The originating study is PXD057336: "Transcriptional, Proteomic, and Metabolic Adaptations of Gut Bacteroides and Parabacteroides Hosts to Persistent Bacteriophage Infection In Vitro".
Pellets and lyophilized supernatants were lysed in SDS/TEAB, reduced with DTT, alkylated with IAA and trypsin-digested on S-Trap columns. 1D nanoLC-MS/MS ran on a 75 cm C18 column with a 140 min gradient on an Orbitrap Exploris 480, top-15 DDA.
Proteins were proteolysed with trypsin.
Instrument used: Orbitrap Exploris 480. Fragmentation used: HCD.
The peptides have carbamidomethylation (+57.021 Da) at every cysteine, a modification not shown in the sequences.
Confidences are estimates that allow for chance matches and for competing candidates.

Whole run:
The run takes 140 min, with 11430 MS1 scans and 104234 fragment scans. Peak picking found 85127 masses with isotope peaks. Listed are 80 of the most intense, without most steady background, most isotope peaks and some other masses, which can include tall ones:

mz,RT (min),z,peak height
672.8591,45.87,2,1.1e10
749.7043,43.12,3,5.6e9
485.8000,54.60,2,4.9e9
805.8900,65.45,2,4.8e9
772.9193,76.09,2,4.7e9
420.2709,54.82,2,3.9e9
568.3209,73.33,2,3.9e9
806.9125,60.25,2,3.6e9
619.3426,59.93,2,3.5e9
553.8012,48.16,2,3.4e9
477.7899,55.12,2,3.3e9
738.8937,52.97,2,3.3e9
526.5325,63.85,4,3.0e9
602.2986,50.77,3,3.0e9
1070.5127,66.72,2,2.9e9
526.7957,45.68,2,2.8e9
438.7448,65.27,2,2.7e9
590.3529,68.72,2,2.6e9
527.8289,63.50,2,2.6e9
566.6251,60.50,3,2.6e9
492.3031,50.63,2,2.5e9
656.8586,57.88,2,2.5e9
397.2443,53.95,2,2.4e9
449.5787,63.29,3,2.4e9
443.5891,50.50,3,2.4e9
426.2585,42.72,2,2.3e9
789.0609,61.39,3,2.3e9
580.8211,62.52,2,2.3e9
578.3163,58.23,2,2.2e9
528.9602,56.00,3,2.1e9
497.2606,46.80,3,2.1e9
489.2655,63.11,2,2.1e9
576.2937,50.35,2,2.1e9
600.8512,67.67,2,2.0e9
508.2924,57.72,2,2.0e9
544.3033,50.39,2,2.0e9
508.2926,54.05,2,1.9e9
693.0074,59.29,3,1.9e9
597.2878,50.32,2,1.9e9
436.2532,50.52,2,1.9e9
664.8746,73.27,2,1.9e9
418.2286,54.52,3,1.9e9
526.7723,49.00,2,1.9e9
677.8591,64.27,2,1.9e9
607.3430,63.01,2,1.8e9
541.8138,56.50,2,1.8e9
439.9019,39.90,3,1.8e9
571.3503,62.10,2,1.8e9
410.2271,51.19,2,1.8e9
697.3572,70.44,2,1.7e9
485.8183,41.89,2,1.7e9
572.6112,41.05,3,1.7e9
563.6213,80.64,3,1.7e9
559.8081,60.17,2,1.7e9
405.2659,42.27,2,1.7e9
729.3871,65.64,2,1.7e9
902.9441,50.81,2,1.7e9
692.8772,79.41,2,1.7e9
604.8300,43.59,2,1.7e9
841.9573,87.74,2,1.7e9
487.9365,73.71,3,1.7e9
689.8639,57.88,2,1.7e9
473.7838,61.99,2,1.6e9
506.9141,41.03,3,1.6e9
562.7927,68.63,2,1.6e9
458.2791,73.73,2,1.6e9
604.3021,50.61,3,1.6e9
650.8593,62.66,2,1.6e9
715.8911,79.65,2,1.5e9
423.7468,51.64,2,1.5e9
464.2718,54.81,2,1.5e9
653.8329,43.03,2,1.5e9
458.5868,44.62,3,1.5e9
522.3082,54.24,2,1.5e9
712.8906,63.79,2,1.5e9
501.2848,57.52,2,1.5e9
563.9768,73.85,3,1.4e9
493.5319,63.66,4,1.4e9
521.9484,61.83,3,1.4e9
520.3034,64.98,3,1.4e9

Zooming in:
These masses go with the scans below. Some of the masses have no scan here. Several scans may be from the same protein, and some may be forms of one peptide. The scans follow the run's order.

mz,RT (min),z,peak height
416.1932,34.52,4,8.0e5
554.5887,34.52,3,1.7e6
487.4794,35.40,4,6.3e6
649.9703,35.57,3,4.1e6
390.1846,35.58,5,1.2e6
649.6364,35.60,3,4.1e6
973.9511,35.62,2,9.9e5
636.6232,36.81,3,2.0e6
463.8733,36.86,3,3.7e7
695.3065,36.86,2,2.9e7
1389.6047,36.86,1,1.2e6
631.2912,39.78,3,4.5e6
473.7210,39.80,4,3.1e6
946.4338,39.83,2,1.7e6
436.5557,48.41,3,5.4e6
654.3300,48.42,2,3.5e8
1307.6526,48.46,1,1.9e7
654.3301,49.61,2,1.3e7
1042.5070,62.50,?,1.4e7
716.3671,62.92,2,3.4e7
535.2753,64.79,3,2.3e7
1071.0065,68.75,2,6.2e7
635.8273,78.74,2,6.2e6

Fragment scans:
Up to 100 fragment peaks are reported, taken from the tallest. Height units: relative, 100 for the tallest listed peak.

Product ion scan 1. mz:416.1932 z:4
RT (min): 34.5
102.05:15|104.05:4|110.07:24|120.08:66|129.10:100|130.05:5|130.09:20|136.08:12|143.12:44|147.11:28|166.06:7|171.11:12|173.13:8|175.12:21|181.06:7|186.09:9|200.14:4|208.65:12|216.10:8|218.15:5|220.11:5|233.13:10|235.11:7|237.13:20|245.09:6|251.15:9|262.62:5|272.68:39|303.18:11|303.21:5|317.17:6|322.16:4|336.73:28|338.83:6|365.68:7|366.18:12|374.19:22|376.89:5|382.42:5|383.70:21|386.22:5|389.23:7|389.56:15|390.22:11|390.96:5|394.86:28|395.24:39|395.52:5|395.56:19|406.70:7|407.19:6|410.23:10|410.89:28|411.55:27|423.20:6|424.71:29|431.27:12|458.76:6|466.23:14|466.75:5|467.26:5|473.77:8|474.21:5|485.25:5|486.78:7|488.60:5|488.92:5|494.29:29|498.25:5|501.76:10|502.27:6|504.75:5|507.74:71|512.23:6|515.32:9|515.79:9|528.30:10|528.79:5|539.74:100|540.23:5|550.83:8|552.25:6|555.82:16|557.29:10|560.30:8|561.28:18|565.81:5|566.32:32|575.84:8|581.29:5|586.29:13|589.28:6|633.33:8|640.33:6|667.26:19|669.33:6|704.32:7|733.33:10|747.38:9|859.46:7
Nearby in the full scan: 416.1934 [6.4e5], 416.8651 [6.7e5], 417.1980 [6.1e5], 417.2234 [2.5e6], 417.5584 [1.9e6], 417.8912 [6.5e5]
Sequence: VHEGEDFTNADRGSK (0.99)
Explained peaks:
Imm-E	102.05
Imm-H	110.07
Imm-F	120.08
y1-18	129.10
y1-17	130.09
y1	147.11
b2	237.13
y6(2+)	317.17
y7-17(2+)	365.68
b3	366.18
y7(2+)	374.19
b4	423.20
y8(2+)	424.71
y9(2+)	498.25
b5	552.25
y6	633.33
b6	667.26
y13-18(2+)	704.32
y7	747.38

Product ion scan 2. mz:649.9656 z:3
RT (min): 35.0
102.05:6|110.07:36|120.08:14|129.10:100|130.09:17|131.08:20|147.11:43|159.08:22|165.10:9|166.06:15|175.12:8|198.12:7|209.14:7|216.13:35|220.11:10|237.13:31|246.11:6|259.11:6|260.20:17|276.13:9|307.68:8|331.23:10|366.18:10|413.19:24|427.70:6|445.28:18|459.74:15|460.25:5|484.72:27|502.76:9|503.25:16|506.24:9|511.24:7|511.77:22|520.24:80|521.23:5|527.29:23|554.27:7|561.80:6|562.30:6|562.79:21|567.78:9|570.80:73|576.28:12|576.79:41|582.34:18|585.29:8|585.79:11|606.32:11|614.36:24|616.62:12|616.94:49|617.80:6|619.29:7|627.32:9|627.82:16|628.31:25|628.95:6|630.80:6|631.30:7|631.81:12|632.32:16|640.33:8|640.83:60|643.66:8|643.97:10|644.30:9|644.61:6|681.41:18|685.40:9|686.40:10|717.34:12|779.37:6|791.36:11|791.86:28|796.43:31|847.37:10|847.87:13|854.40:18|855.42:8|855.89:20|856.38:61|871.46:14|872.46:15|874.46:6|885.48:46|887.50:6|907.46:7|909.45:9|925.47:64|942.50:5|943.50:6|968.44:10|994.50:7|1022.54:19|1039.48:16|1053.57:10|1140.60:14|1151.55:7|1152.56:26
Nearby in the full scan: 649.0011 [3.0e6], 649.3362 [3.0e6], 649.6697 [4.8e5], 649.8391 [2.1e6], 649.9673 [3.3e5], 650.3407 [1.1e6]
Against scan 1, the neutral mass is about 286.13 Da heavier. The peaks in common include scan 1's b2 and b3. Moved by the same mass, divided by the ion's charge: scan 1's y8(2+) to 567.78 (y10(2+) here).
Sequence: VHEGEDFTN[+0.9840]ADRGSKER (0.55)
Explained peaks:
Imm-E	102.05
Imm-H	110.07
Imm-F	120.08
y1	175.12
a2	209.14
b2	237.13
b3	366.18
y8(2+)	459.74
y10(2+)	567.78
y16(3+)	616.94
y14(2+)	791.86
y15-18(2+)	847.37
y15-17(2+)	847.87
y15(2+)	856.38

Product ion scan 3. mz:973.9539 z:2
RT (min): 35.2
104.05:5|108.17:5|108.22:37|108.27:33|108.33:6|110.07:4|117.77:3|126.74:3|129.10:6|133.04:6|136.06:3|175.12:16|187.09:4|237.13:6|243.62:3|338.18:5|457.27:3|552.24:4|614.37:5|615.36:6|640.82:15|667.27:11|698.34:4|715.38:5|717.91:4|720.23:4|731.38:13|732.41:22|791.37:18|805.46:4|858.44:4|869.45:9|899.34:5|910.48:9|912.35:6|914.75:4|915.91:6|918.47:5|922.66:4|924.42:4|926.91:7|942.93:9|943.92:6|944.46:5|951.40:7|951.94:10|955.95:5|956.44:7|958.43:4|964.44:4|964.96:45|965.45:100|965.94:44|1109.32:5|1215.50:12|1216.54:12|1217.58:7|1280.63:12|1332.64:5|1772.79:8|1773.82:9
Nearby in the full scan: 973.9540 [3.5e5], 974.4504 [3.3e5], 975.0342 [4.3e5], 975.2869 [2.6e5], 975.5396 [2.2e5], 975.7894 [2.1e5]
Against scan 1, this peptide measures about 285.15 Da heavier. Recurring here: scan 1's b2, b5 and b6. Moved by the same mass, divided by the ion's charge: scan 1's y6 to 918.47 (y8 here), y9(2+) to 640.82 (y11(2+) here).
Sequence: VHEGEDFTNADRGSKER (0.99)
Explained peaks:
Imm-H	110.07
y1	175.12
b2	237.13
a3	338.18
b5	552.24
y11(2+)	640.82
b6	667.27
y12(2+)	698.34
y6-17	715.38
y6	732.41
y14(2+)	791.37
y16-17(2+)	915.91
y8	918.47
y16(2+)	924.42
p-18(2+)	964.96
p-17(2+)	965.45
b11	1215.50
y11	1280.63
b16	1772.79

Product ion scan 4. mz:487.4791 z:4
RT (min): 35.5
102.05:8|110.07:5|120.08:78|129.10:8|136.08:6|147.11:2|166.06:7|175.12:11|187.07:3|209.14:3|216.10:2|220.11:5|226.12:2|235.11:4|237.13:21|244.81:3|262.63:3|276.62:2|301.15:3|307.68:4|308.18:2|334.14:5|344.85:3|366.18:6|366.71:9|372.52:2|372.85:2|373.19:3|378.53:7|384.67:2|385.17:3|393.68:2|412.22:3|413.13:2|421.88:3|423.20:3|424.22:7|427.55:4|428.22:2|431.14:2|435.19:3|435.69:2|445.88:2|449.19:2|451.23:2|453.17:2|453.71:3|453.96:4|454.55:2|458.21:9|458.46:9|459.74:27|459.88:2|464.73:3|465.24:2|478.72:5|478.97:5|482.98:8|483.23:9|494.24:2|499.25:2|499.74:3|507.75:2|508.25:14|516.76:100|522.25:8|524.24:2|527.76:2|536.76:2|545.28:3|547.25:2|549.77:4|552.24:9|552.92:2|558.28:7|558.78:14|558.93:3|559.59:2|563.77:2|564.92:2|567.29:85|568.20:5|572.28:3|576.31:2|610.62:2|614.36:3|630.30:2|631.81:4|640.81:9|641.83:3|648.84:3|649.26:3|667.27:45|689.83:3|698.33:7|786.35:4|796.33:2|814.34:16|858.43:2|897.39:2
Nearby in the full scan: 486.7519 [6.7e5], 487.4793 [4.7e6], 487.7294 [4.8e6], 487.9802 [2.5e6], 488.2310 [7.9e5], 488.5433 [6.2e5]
Same neutral mass as scan 3, in a different charge state and at about the same time. Shared peaks include scan 3's b2, b5, b6, y1, y11(2+) and y12(2+).
Sequence: VHEGEDFTNADRGSKER (0.99)
Explained peaks:
Imm-E	102.05
Imm-H	110.07
Imm-F	120.08
y1	175.12
int EG	187.07
a2	209.14
int TN	216.10
b2	237.13
y6(3+)	244.81
b5(2+)	276.62
b6(2+)	334.14
y9(3+)	344.85
b3	366.18
y6(2+)	366.71
y10(3+)	378.53
b4	423.20
y7(2+)	424.22
y11(3+)	427.55
int EGED	431.14
b8-18(2+)	449.19
int HEGE	453.17
y8(2+)	459.74
p-18(4+)	482.98
p-17(4+)	483.23
y9-18(2+)	507.75
y9-17(2+)	508.25
y9(2+)	516.76
a5	524.24
b5	552.24
y10-18(2+)	558.28
y10-17(2+)	558.78
y10(2+)	567.29
y5	576.31
y11-18(2+)	631.81
y11(2+)	640.81
b6-18	649.26
b6	667.27
y12(2+)	698.33
b7-18	796.33
b7	814.34

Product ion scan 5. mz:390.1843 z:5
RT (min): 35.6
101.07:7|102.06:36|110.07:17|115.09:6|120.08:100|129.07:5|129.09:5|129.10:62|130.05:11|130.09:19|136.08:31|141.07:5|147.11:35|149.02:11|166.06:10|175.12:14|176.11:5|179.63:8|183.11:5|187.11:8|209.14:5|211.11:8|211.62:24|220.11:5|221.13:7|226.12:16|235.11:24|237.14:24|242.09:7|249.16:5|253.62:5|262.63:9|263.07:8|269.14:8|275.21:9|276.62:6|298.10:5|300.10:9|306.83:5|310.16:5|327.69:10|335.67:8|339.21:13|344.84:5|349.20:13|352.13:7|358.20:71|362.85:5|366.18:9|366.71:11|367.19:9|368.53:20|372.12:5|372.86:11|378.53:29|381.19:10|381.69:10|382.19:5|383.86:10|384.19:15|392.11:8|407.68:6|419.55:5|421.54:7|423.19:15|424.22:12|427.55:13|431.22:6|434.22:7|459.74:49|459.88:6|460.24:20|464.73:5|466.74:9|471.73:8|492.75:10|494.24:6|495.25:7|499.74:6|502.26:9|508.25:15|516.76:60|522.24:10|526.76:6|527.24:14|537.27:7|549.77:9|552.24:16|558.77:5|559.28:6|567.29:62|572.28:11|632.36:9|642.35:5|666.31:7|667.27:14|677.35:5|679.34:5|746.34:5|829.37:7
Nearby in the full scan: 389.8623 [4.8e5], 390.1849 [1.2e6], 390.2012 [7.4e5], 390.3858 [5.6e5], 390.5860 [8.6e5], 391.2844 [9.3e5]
The same neutral mass as scan 4, at another charge and at about the same time. Shared peaks include scan 4's y6(2+), y7(2+), y8(2+), y9(2+), y9(3+), y10(2+), y10(3+) and y11(3+).
Sequence: VHEGEDFTNADRGSKER (0.99)
Explained peaks:
Imm-E	102.06
Imm-H	110.07
Imm-F	120.08
y1	175.12
a2	209.14
b2	237.14
b5(2+)	276.62
y8(3+)	306.83
y9(3+)	344.84
b3	366.18
y6(2+)	366.71
y10(3+)	378.53
b4	423.19
y7(2+)	424.22
y11(3+)	427.55
y8(2+)	459.74
y4-17	502.26
y9-17(2+)	508.25
y9(2+)	516.76
b5	552.24
y10-17(2+)	558.77
y5-17	559.28
y10(2+)	567.29
b6	667.27

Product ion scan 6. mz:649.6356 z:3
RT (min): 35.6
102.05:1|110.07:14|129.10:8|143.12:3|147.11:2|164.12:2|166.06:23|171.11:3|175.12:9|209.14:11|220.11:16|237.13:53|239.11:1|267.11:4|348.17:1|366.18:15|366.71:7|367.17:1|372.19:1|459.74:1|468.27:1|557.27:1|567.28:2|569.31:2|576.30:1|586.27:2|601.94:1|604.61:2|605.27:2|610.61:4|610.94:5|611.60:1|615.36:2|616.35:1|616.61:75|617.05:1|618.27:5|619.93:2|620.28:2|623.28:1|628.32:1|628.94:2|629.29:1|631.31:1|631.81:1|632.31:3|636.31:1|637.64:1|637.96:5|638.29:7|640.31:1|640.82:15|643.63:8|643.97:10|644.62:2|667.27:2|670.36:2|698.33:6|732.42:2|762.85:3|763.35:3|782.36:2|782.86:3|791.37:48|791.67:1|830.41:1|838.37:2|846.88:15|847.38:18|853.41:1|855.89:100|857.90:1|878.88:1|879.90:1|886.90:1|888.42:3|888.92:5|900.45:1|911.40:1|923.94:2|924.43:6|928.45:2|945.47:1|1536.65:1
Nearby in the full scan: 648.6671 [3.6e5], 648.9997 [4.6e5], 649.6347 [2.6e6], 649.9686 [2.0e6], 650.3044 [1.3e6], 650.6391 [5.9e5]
The same neutral mass as scan 5, at another charge and at about the same time. Recurring here: scan 5's b2, b3, b6, y1, y6(2+), y8(2+) and y10(2+).
Sequence: VHEGEDFTNADRGSKER (0.99)
Explained peaks:
Imm-E	102.05
Imm-H	110.07
y1	175.12
a2	209.14
b2	237.13
int HE-28	239.11
int HE	267.11
b3-18	348.17
b3	366.18
y6(2+)	366.71
y8(2+)	459.74
y10(2+)	567.28
y5	576.30
y16(3+)	616.61
y11-18(2+)	631.81
y11-17(2+)	632.31
y11(2+)	640.82
p-18(3+)	643.63
p-17(3+)	643.97
b6	667.27
y12(2+)	698.33
y6	732.42
y13(2+)	762.85
y13(2+) isotope	763.35
y14-18(2+)	782.36
y14-17(2+)	782.86
y14(2+)	791.37
y7-17	830.41
y15-18(2+)	846.88
y15-17(2+)	847.38
y15(2+)	855.89
b16(2+)	886.90
y8-18	900.45
y16(2+)	924.43

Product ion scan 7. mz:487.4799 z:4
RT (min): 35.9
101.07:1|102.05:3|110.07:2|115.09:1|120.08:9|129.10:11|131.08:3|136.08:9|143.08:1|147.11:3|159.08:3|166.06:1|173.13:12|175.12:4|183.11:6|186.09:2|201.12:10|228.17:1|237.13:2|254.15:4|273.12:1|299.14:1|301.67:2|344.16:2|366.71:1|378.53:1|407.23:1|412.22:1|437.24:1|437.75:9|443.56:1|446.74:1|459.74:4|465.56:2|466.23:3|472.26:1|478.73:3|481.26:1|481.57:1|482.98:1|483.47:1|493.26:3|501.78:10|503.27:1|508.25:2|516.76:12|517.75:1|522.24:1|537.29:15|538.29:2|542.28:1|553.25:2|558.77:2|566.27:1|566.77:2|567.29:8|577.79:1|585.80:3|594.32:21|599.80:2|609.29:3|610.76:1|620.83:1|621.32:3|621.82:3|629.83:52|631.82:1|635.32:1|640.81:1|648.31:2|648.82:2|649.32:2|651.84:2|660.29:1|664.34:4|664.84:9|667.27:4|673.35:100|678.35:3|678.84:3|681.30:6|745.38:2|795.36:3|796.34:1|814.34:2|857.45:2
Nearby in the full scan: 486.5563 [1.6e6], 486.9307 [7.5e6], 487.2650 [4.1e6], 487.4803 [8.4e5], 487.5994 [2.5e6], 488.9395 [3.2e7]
Same neutral mass as scan 3, at another charge. Recurring here: scan 3's b2, b6, y1 and y11(2+).
Sequence: VHEGEDFTNADRGSKER (0.90)
Explained peaks:
Imm-E	102.05
Imm-H	110.07
Imm-F	120.08
y1	175.12
b2	237.13
y6(2+)	366.71
y10(3+)	378.53
y8(2+)	459.74
p-18(4+)	482.98
y9-17(2+)	508.25
y9(2+)	516.76
y10-17(2+)	558.77
y10(2+)	567.29
y11-18(2+)	631.82
y11(2+)	640.81
b6	667.27
b7	814.34

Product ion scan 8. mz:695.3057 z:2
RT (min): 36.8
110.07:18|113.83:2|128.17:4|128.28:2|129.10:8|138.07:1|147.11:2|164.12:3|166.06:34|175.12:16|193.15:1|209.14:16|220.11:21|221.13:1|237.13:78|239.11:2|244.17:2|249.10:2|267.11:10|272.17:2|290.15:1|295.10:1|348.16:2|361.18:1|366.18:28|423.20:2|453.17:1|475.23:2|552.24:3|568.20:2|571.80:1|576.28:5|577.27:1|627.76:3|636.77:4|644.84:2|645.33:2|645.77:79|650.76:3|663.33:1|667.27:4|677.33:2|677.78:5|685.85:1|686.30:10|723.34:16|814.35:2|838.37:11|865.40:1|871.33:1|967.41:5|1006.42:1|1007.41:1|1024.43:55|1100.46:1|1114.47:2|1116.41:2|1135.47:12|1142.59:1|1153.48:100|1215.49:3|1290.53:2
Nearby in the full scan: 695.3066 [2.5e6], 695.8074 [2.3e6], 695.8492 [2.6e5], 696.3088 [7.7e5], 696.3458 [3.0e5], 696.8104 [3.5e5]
Compared with scan 1, this peptide measures about 272.15 Da lighter. The peaks in common include that scan's b2, b3, b4, b5 and b6. Shifted by that mass: scan 1's y6 to 361.18 (y3 here), y7 to 475.23 (y4 here).
Sequence: VHEGEDFTNADR (0.99)
Explained peaks:
Imm-H	110.07
y1	175.12
a2	209.14
b2	237.13
int HE-28	239.11
int HE-18	249.10
int HE	267.11
y2	290.15
b3-18	348.16
y3	361.18
b3	366.18
b4	423.20
y4	475.23
b5	552.24
y5	576.28
y11-18(2+)	636.77
y11(2+)	645.77
b6	667.27
p-18(2+)	686.30
y6	723.34
y7	838.37
y8	967.41
y9-18	1006.42
y9-17	1007.41
y9	1024.43
b10	1100.46
y10-18	1135.47
y10	1153.48
b11	1215.49
y11	1290.53

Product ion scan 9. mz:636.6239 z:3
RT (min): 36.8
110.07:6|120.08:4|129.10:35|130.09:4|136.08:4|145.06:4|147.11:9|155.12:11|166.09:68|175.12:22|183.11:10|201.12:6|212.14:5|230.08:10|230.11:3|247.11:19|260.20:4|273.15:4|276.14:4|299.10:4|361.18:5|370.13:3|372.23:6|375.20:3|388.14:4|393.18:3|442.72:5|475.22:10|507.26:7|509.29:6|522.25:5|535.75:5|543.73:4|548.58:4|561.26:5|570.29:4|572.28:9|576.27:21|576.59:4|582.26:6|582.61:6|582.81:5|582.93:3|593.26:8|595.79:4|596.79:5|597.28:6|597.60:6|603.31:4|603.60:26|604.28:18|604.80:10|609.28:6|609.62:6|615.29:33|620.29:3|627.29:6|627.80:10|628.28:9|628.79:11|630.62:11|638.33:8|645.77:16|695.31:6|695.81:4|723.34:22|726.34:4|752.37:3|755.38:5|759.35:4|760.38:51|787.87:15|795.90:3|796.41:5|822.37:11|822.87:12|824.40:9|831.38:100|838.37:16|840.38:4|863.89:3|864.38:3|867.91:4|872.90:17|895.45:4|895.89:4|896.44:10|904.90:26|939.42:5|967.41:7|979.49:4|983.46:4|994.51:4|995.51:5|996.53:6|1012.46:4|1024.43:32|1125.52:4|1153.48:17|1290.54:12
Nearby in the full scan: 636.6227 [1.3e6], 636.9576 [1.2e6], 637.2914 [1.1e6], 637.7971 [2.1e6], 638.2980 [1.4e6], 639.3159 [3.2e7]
Compared with scan 8, this peptide measures about 518.25 Da heavier. The peaks in common include scan 8's y5, y6, y7, y8, y9, y10, y11 and y11(2+). Shifted by that mass: that scan's b2 to 755.38 (b7 here).
Sequence: VM[+15.9949]SGKVHEGEDFTNADR (0.99)
Explained peaks:
Imm-H	110.07
Imm-F	120.08
int SG	145.06
y1	175.12
b2-64	183.11
b2	247.11
int SGK	273.15
y3	361.18
int SGKV	372.23
b8(2+)	442.72
y4	475.22
b10(2+)	535.75
y5	576.27
b11(2+)	593.26
y16(3+)	603.60
p-64(3+)	615.29
p-18(3+)	630.62
y11(2+)	645.77
y12(2+)	695.31
y6	723.34
b7	755.38
y13(2+)	759.35
y14(2+)	787.87
y15-18(2+)	822.37
y15-17(2+)	822.87
y15(2+)	831.38
y7	838.37
y16-64(2+)	872.90
y16-18(2+)	895.89
y16(2+)	904.90
y8	967.41
y9	1024.43
y10	1153.48
y11	1290.54

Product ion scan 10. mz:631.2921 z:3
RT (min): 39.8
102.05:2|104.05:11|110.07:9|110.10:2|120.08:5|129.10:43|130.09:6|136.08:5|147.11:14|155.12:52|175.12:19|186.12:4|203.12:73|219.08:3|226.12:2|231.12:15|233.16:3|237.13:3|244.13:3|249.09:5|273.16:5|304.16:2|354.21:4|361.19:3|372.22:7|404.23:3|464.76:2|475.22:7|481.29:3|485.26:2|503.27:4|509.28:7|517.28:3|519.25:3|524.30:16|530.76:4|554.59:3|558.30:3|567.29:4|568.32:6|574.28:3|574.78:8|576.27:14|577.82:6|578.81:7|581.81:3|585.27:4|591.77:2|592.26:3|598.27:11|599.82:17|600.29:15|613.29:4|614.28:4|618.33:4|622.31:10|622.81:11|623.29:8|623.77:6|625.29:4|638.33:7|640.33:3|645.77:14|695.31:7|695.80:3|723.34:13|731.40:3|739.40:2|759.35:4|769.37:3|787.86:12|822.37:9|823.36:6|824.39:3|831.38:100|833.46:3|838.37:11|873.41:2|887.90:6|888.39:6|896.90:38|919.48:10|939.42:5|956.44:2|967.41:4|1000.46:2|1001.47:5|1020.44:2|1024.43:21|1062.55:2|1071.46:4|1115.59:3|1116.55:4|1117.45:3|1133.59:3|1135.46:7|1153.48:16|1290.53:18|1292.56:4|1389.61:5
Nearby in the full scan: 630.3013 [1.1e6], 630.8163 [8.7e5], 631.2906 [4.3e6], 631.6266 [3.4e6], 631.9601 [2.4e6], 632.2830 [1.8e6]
Compared with scan 9, the neutral mass is about 16.00 Da lighter. Recurring here: that scan's y9, y10, y11, y11(2+), y12(2+), y13(2+), y14(2+) and y15(2+). Shifted by that mass, divided by the ion's charge: scan 9's b2 to 231.12, b7 to 739.40, b11(2+) to 585.27, y16(2+) to 896.90, y16(3+) to 598.27.
Sequence: VMSGKVHEGEDFTNADR (0.99)
Explained peaks:
Imm-E	102.05
Imm-M	104.05
Imm-H	110.07
Imm-F	120.08
y1	175.12
int GK	186.12
a2	203.12
int MS	219.08
b2	231.12
int VH	237.13
int SGK	273.16
y3	361.19
int SGKV	372.22
y4	475.22
b5-18	485.26
b5	503.27
y15(3+)	554.59
y5	576.27
b11(2+)	585.27
y16(3+)	598.27
p-18(3+)	625.29
y11(2+)	645.77
y12(2+)	695.31
y6	723.34
b7	739.40
y13(2+)	759.35
y14(2+)	787.86
y15-18(2+)	822.37
y15(2+)	831.38
y7	838.37
y16-18(2+)	887.90
y16-17(2+)	888.39
y16(2+)	896.90
y8	967.41
y9	1024.43
y10-18	1135.46
y10	1153.48
y11	1290.53
y12	1389.61

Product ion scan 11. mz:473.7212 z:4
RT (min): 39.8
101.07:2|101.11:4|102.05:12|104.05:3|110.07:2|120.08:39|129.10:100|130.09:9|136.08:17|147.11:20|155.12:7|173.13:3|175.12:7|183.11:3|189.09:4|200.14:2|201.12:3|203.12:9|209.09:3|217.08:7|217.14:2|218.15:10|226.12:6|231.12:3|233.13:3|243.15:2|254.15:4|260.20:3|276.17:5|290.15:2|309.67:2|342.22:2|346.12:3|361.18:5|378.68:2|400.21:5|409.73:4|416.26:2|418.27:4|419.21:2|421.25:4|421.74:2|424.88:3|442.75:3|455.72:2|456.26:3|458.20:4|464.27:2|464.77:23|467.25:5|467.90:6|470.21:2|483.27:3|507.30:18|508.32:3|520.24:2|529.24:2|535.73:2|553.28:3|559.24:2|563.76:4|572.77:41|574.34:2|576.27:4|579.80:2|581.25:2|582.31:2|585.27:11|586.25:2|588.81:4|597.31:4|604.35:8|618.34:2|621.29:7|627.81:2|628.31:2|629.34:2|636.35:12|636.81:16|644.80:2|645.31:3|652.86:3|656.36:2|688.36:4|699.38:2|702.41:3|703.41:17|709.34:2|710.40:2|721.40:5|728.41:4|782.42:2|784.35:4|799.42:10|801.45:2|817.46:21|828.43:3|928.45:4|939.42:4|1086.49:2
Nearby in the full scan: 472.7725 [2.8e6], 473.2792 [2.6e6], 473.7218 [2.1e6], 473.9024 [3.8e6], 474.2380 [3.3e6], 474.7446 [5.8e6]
Same neutral mass as scan 10, at another charge and at about the same time. The peaks in common include scan 10's b2, b11(2+), y1, y3 and y5.
Sequence: VMSGKVHEGEDFTNADR (0.90)
Explained peaks:
Imm-K	101.11
Imm-E	102.05
Imm-M	104.05
Imm-H	110.07
Imm-F	120.08
y1	175.12
a2	203.12
b2	231.12
y2	290.15
y3	361.18
y4-17	458.20
y5-17	559.24
y5	576.27
b11(2+)	585.27
Likely interfering peptide: KNVWTVAK/2 at m/z 473.28, with y1 147.11, y2 218.15, b2 243.15, b3 342.22, y4 418.27, b5 629.34, y6 703.41, b6 728.41, y7 817.46

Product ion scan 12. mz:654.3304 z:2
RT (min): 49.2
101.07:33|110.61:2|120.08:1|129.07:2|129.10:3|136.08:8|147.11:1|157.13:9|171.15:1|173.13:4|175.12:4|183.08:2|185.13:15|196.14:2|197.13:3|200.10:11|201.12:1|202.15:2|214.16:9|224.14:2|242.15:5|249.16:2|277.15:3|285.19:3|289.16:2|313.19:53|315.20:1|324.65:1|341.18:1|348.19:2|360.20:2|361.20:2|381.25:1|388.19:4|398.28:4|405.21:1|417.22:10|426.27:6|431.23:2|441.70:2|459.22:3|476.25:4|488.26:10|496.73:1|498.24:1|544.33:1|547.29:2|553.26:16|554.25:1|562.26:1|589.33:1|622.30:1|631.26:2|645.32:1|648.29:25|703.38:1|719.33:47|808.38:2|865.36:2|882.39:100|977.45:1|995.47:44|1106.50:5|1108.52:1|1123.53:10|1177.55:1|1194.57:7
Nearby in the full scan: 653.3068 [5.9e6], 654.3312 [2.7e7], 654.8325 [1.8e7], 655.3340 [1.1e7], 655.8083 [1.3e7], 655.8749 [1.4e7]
Sequence: IAQIYACAGANR (0.99)
Explained peaks:
Imm-Q	101.07
int AG	129.07
Imm-Y	136.08
a2	157.13
y1	175.12
b2	185.13
int AQ	200.10
int QI-28	214.16
int QI	242.15
int IY-28	249.16
int IY	277.15
a3	285.19
y2	289.16
b3	313.19
y6(2+)	324.65
int IYA	348.19
a4	398.28
int QIY	405.21
y4	417.22
b4	426.27
y8(2+)	441.70
int AQIY	476.25
y5	488.26
y9(2+)	498.24
b5	589.33
y6-17	631.26
p-18(2+)	645.32
y6	648.29
y7	719.33
y8-17	865.36
y8	882.39
y9	995.47
y10-17	1106.50
y10	1123.53
y11-17	1177.55
y11	1194.57

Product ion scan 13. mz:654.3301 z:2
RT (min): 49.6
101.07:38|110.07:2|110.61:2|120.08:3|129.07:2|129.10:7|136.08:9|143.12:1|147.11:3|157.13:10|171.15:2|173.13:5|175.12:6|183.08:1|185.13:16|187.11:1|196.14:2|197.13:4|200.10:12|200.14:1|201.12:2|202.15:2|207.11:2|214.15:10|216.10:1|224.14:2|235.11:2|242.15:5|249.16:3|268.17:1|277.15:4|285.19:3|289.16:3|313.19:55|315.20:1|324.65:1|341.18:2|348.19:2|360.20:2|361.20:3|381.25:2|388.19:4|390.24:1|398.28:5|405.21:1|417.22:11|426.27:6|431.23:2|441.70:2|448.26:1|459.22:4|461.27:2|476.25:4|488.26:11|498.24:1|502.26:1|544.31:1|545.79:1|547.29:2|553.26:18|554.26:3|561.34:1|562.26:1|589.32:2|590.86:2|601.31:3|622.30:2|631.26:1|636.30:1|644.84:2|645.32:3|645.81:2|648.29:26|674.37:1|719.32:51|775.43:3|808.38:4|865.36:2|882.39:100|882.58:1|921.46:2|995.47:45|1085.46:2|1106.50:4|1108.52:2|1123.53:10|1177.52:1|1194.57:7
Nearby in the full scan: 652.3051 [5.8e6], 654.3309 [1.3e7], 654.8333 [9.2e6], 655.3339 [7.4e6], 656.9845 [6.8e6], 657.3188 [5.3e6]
Same precursor as scan 12 and at about the same time. The peaks in common include scan 12's y6(2+), y7, y8, y8(2+), y9, y9(2+), y10 and y11.
Sequence: IAQIYACAGANR (0.99)
Explained peaks:
Imm-Q	101.07
int AG	129.07
Imm-Y	136.08
a2	157.13
y1	175.12
b2	185.13
int AQ	200.10
int YA-28	207.11
int QI-28	214.15
int YA	235.11
int QI	242.15
int IY-28	249.16
int IY	277.15
a3	285.19
y2	289.16
b3	313.19
y6(2+)	324.65
int IYA	348.19
y3	360.20
a4	398.28
y4	417.22
b4	426.27
y8(2+)	441.70
int AQIY	476.25
y5	488.26
y9(2+)	498.24
y10(2+)	562.26
y6-17	631.26
p-18(2+)	645.32
y6	648.29
y7	719.32
y8-17	865.36
y8	882.39
y9	995.47
y10-17	1106.50
y10	1123.53
y11	1194.57

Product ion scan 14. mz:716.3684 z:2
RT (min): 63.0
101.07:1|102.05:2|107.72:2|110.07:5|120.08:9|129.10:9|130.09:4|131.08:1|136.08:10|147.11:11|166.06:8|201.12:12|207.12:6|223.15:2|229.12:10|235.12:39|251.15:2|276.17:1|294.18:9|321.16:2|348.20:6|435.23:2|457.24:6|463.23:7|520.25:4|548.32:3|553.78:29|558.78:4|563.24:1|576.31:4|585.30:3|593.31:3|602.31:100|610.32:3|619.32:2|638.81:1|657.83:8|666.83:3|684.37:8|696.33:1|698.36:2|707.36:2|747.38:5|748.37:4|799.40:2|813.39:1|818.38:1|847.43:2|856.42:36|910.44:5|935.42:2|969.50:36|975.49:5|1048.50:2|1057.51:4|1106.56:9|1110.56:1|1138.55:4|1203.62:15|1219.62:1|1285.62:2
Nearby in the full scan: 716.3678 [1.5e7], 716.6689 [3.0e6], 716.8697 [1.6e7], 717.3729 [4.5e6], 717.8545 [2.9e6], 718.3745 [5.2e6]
Sequence: VEPHIGDVQYFK (0.99)
Explained peaks:
Imm-Q	101.07
Imm-E	102.05
Imm-H	110.07
Imm-F	120.08
y1-18	129.10
y1-17	130.09
Imm-Y	136.08
y1	147.11
a2	201.12
int PH-28	207.12
int HI-28	223.15
b2	229.12
int PH	235.12
int HI	251.15
y2-18	276.17
y2	294.18
int PHI	348.20
a4	435.23
y3	457.24
b4	463.23
int PHIGD	520.25
a5	548.32
y9(2+)	553.78
b5	576.31
y4	585.30
y10-18(2+)	593.31
y10(2+)	602.31
int PHIGDV	619.32
y11-18(2+)	657.83
y11(2+)	666.83
y5	684.37
p-18(2+)	707.36
y6	799.40
b8	847.43
y7	856.42
y8	969.50
b9	975.49
y9	1106.56
a10	1110.56
b10	1138.55
y10	1203.62
b11	1285.62

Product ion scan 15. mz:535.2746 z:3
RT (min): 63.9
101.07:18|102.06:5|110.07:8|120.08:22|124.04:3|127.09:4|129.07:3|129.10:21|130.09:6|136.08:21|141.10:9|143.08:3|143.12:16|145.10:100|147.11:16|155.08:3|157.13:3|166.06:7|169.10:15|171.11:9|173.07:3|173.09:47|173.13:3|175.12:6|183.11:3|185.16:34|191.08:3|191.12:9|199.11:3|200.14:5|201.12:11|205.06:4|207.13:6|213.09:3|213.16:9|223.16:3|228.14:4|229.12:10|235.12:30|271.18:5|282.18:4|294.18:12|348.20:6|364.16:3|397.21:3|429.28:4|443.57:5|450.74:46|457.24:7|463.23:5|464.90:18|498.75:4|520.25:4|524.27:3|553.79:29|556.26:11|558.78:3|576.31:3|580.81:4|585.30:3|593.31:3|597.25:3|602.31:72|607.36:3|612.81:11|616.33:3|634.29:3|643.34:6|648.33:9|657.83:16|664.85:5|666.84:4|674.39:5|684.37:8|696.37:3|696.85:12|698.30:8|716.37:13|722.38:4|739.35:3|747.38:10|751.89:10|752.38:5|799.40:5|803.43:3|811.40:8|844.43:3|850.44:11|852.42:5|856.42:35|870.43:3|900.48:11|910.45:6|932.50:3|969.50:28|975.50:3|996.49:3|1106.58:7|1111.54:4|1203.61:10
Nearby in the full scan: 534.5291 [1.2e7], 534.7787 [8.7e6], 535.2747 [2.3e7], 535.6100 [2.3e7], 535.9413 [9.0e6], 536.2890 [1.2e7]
Compared with scan 14, this peptide measures about 172.08 Da heavier. Recurring here: scan 14's y5, y6, y7, y8, y9(2+), y10, y10(2+) and y11(2+).
Sequence: TAVEPHIGDVQYFK (0.99)
Explained peaks:
Imm-Q	101.07
Imm-E	102.06
Imm-H	110.07
Imm-F	120.08
y1-18	129.10
y1-17	130.09
Imm-Y	136.08
int AV-28	143.12
a2	145.10
y1	147.11
b2-18	155.08
int AV	171.11
b2	173.09
int VQ-28	200.14
int VE-28	201.12
int PH-28	207.13
int VQ	228.14
int VE	229.12
int PH	235.12
y2	294.18
int PHI	348.20
int EPH	364.16
int AVEP	397.21
y3	457.24
int VEPH	463.23
int PHIGD	520.25
y9(2+)	553.79
y4	585.30
y10-18(2+)	593.31
y10(2+)	602.31
y11-18(2+)	657.83
y11(2+)	666.84
y5	684.37
y12(2+)	716.37
y13(2+)	751.89
y6	799.40
y7	856.42
y8	969.50
y10	1203.61

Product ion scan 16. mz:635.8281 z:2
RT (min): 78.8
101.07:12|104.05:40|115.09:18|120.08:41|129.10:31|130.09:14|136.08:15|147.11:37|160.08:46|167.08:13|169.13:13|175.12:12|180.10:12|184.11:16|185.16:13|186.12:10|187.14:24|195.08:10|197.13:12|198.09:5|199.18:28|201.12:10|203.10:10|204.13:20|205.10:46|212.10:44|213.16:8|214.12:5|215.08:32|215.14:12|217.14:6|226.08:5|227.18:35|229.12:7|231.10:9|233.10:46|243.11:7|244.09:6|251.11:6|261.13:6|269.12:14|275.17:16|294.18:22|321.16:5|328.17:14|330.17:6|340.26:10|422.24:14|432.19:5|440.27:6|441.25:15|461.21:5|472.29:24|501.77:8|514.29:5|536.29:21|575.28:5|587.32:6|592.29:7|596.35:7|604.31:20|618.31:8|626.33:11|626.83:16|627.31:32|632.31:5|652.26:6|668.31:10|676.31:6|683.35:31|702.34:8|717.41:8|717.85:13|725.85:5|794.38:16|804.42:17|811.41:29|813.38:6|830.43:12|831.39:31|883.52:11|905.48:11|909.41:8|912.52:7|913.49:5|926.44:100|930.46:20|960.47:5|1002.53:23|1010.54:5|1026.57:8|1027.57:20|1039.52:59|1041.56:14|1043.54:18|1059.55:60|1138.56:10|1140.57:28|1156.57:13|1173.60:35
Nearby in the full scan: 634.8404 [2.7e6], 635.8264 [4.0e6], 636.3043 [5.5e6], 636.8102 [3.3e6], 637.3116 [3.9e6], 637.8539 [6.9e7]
Sequence: PNGPTSLYFFK (0.99)
Explained peaks:
Imm-F	120.08
y1-18	129.10
y1-17	130.09
Imm-Y	136.08
y1	147.11
a2	184.11
b2-17	195.08
b2	212.10
b3-18	251.11
b3	269.12
y2	294.18
y3	441.25
y8(2+)	501.77
y4	604.31
p-18(2+)	626.83
p-17(2+)	627.31
y6	804.42
b8-17	813.38
y7	905.48
y8	1002.53
y9	1059.55
y10-17	1156.57
y10	1173.60

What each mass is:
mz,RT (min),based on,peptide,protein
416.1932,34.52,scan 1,VHEGEDFTNADRGSK,Elongation factor G (A0A3E4KYX4)
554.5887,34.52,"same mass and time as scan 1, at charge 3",VHEGEDFTNADRGSK,Elongation factor G (A0A3E4KYX4)
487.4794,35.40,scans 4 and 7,VHEGEDFTNADRGSKER,Elongation factor G (A0A3E4KYX4)
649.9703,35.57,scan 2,VHEGEDFTN[+0.9840]ADRGSKER (uncertain),"Elongation factor G (A0A3E4KYX4), if the peptide is right"
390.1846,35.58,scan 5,VHEGEDFTNADRGSKER,Elongation factor G (A0A3E4KYX4)
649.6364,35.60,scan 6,VHEGEDFTNADRGSKER,Elongation factor G (A0A3E4KYX4)
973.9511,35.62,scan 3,VHEGEDFTNADRGSKER,Elongation factor G (A0A3E4KYX4)
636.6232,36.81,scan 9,VM[+15.9949]SGKVHEGEDFTNADR,Elongation factor G (A0A3E4KYX4)
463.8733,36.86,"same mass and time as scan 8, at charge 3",VHEGEDFTNADR,Elongation factor G (A0A3E4KYX4)
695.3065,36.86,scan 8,VHEGEDFTNADR,Elongation factor G (A0A3E4KYX4)
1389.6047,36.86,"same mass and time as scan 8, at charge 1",VHEGEDFTNADR,Elongation factor G (A0A3E4KYX4)
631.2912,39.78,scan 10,VMSGKVHEGEDFTNADR,Elongation factor G (A0A3E4KYX4)
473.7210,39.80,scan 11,VMSGKVHEGEDFTNADR,Elongation factor G (A0A3E4KYX4)
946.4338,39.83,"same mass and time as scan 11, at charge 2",VMSGKVHEGEDFTNADR,Elongation factor G (A0A3E4KYX4)
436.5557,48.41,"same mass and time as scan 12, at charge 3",IAQIYACAGANR,Elongation factor G (A0A3E4KYX4)
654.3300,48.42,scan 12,IAQIYACAGANR,Elongation factor G (A0A3E4KYX4)
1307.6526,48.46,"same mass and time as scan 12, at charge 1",IAQIYACAGANR,Elongation factor G (A0A3E4KYX4)
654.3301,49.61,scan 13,IAQIYACAGANR,Elongation factor G (A0A3E4KYX4)
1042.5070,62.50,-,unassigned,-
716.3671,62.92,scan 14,VEPHIGDVQYFK,Elongation factor G (A0A3E4KYX4)
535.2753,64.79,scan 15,TAVEPHIGDVQYFK,Elongation factor G (A0A3E4KYX4)
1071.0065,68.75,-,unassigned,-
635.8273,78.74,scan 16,PNGPTSLYFFK,Elongation factor G (A0A3E4KYX4)

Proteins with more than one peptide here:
- Scans 1, 3, 4, 5, 6, 7, 8, 9, 10, 11, 12, 13, 14, 15 and 16: 8 peptides of Elongation factor G (DWX27_15790, A0A3E4KYX4, Bacteroides intestinalis). These scans cover residues 297-355 of its 718 residues. Scan 2 may belong here too.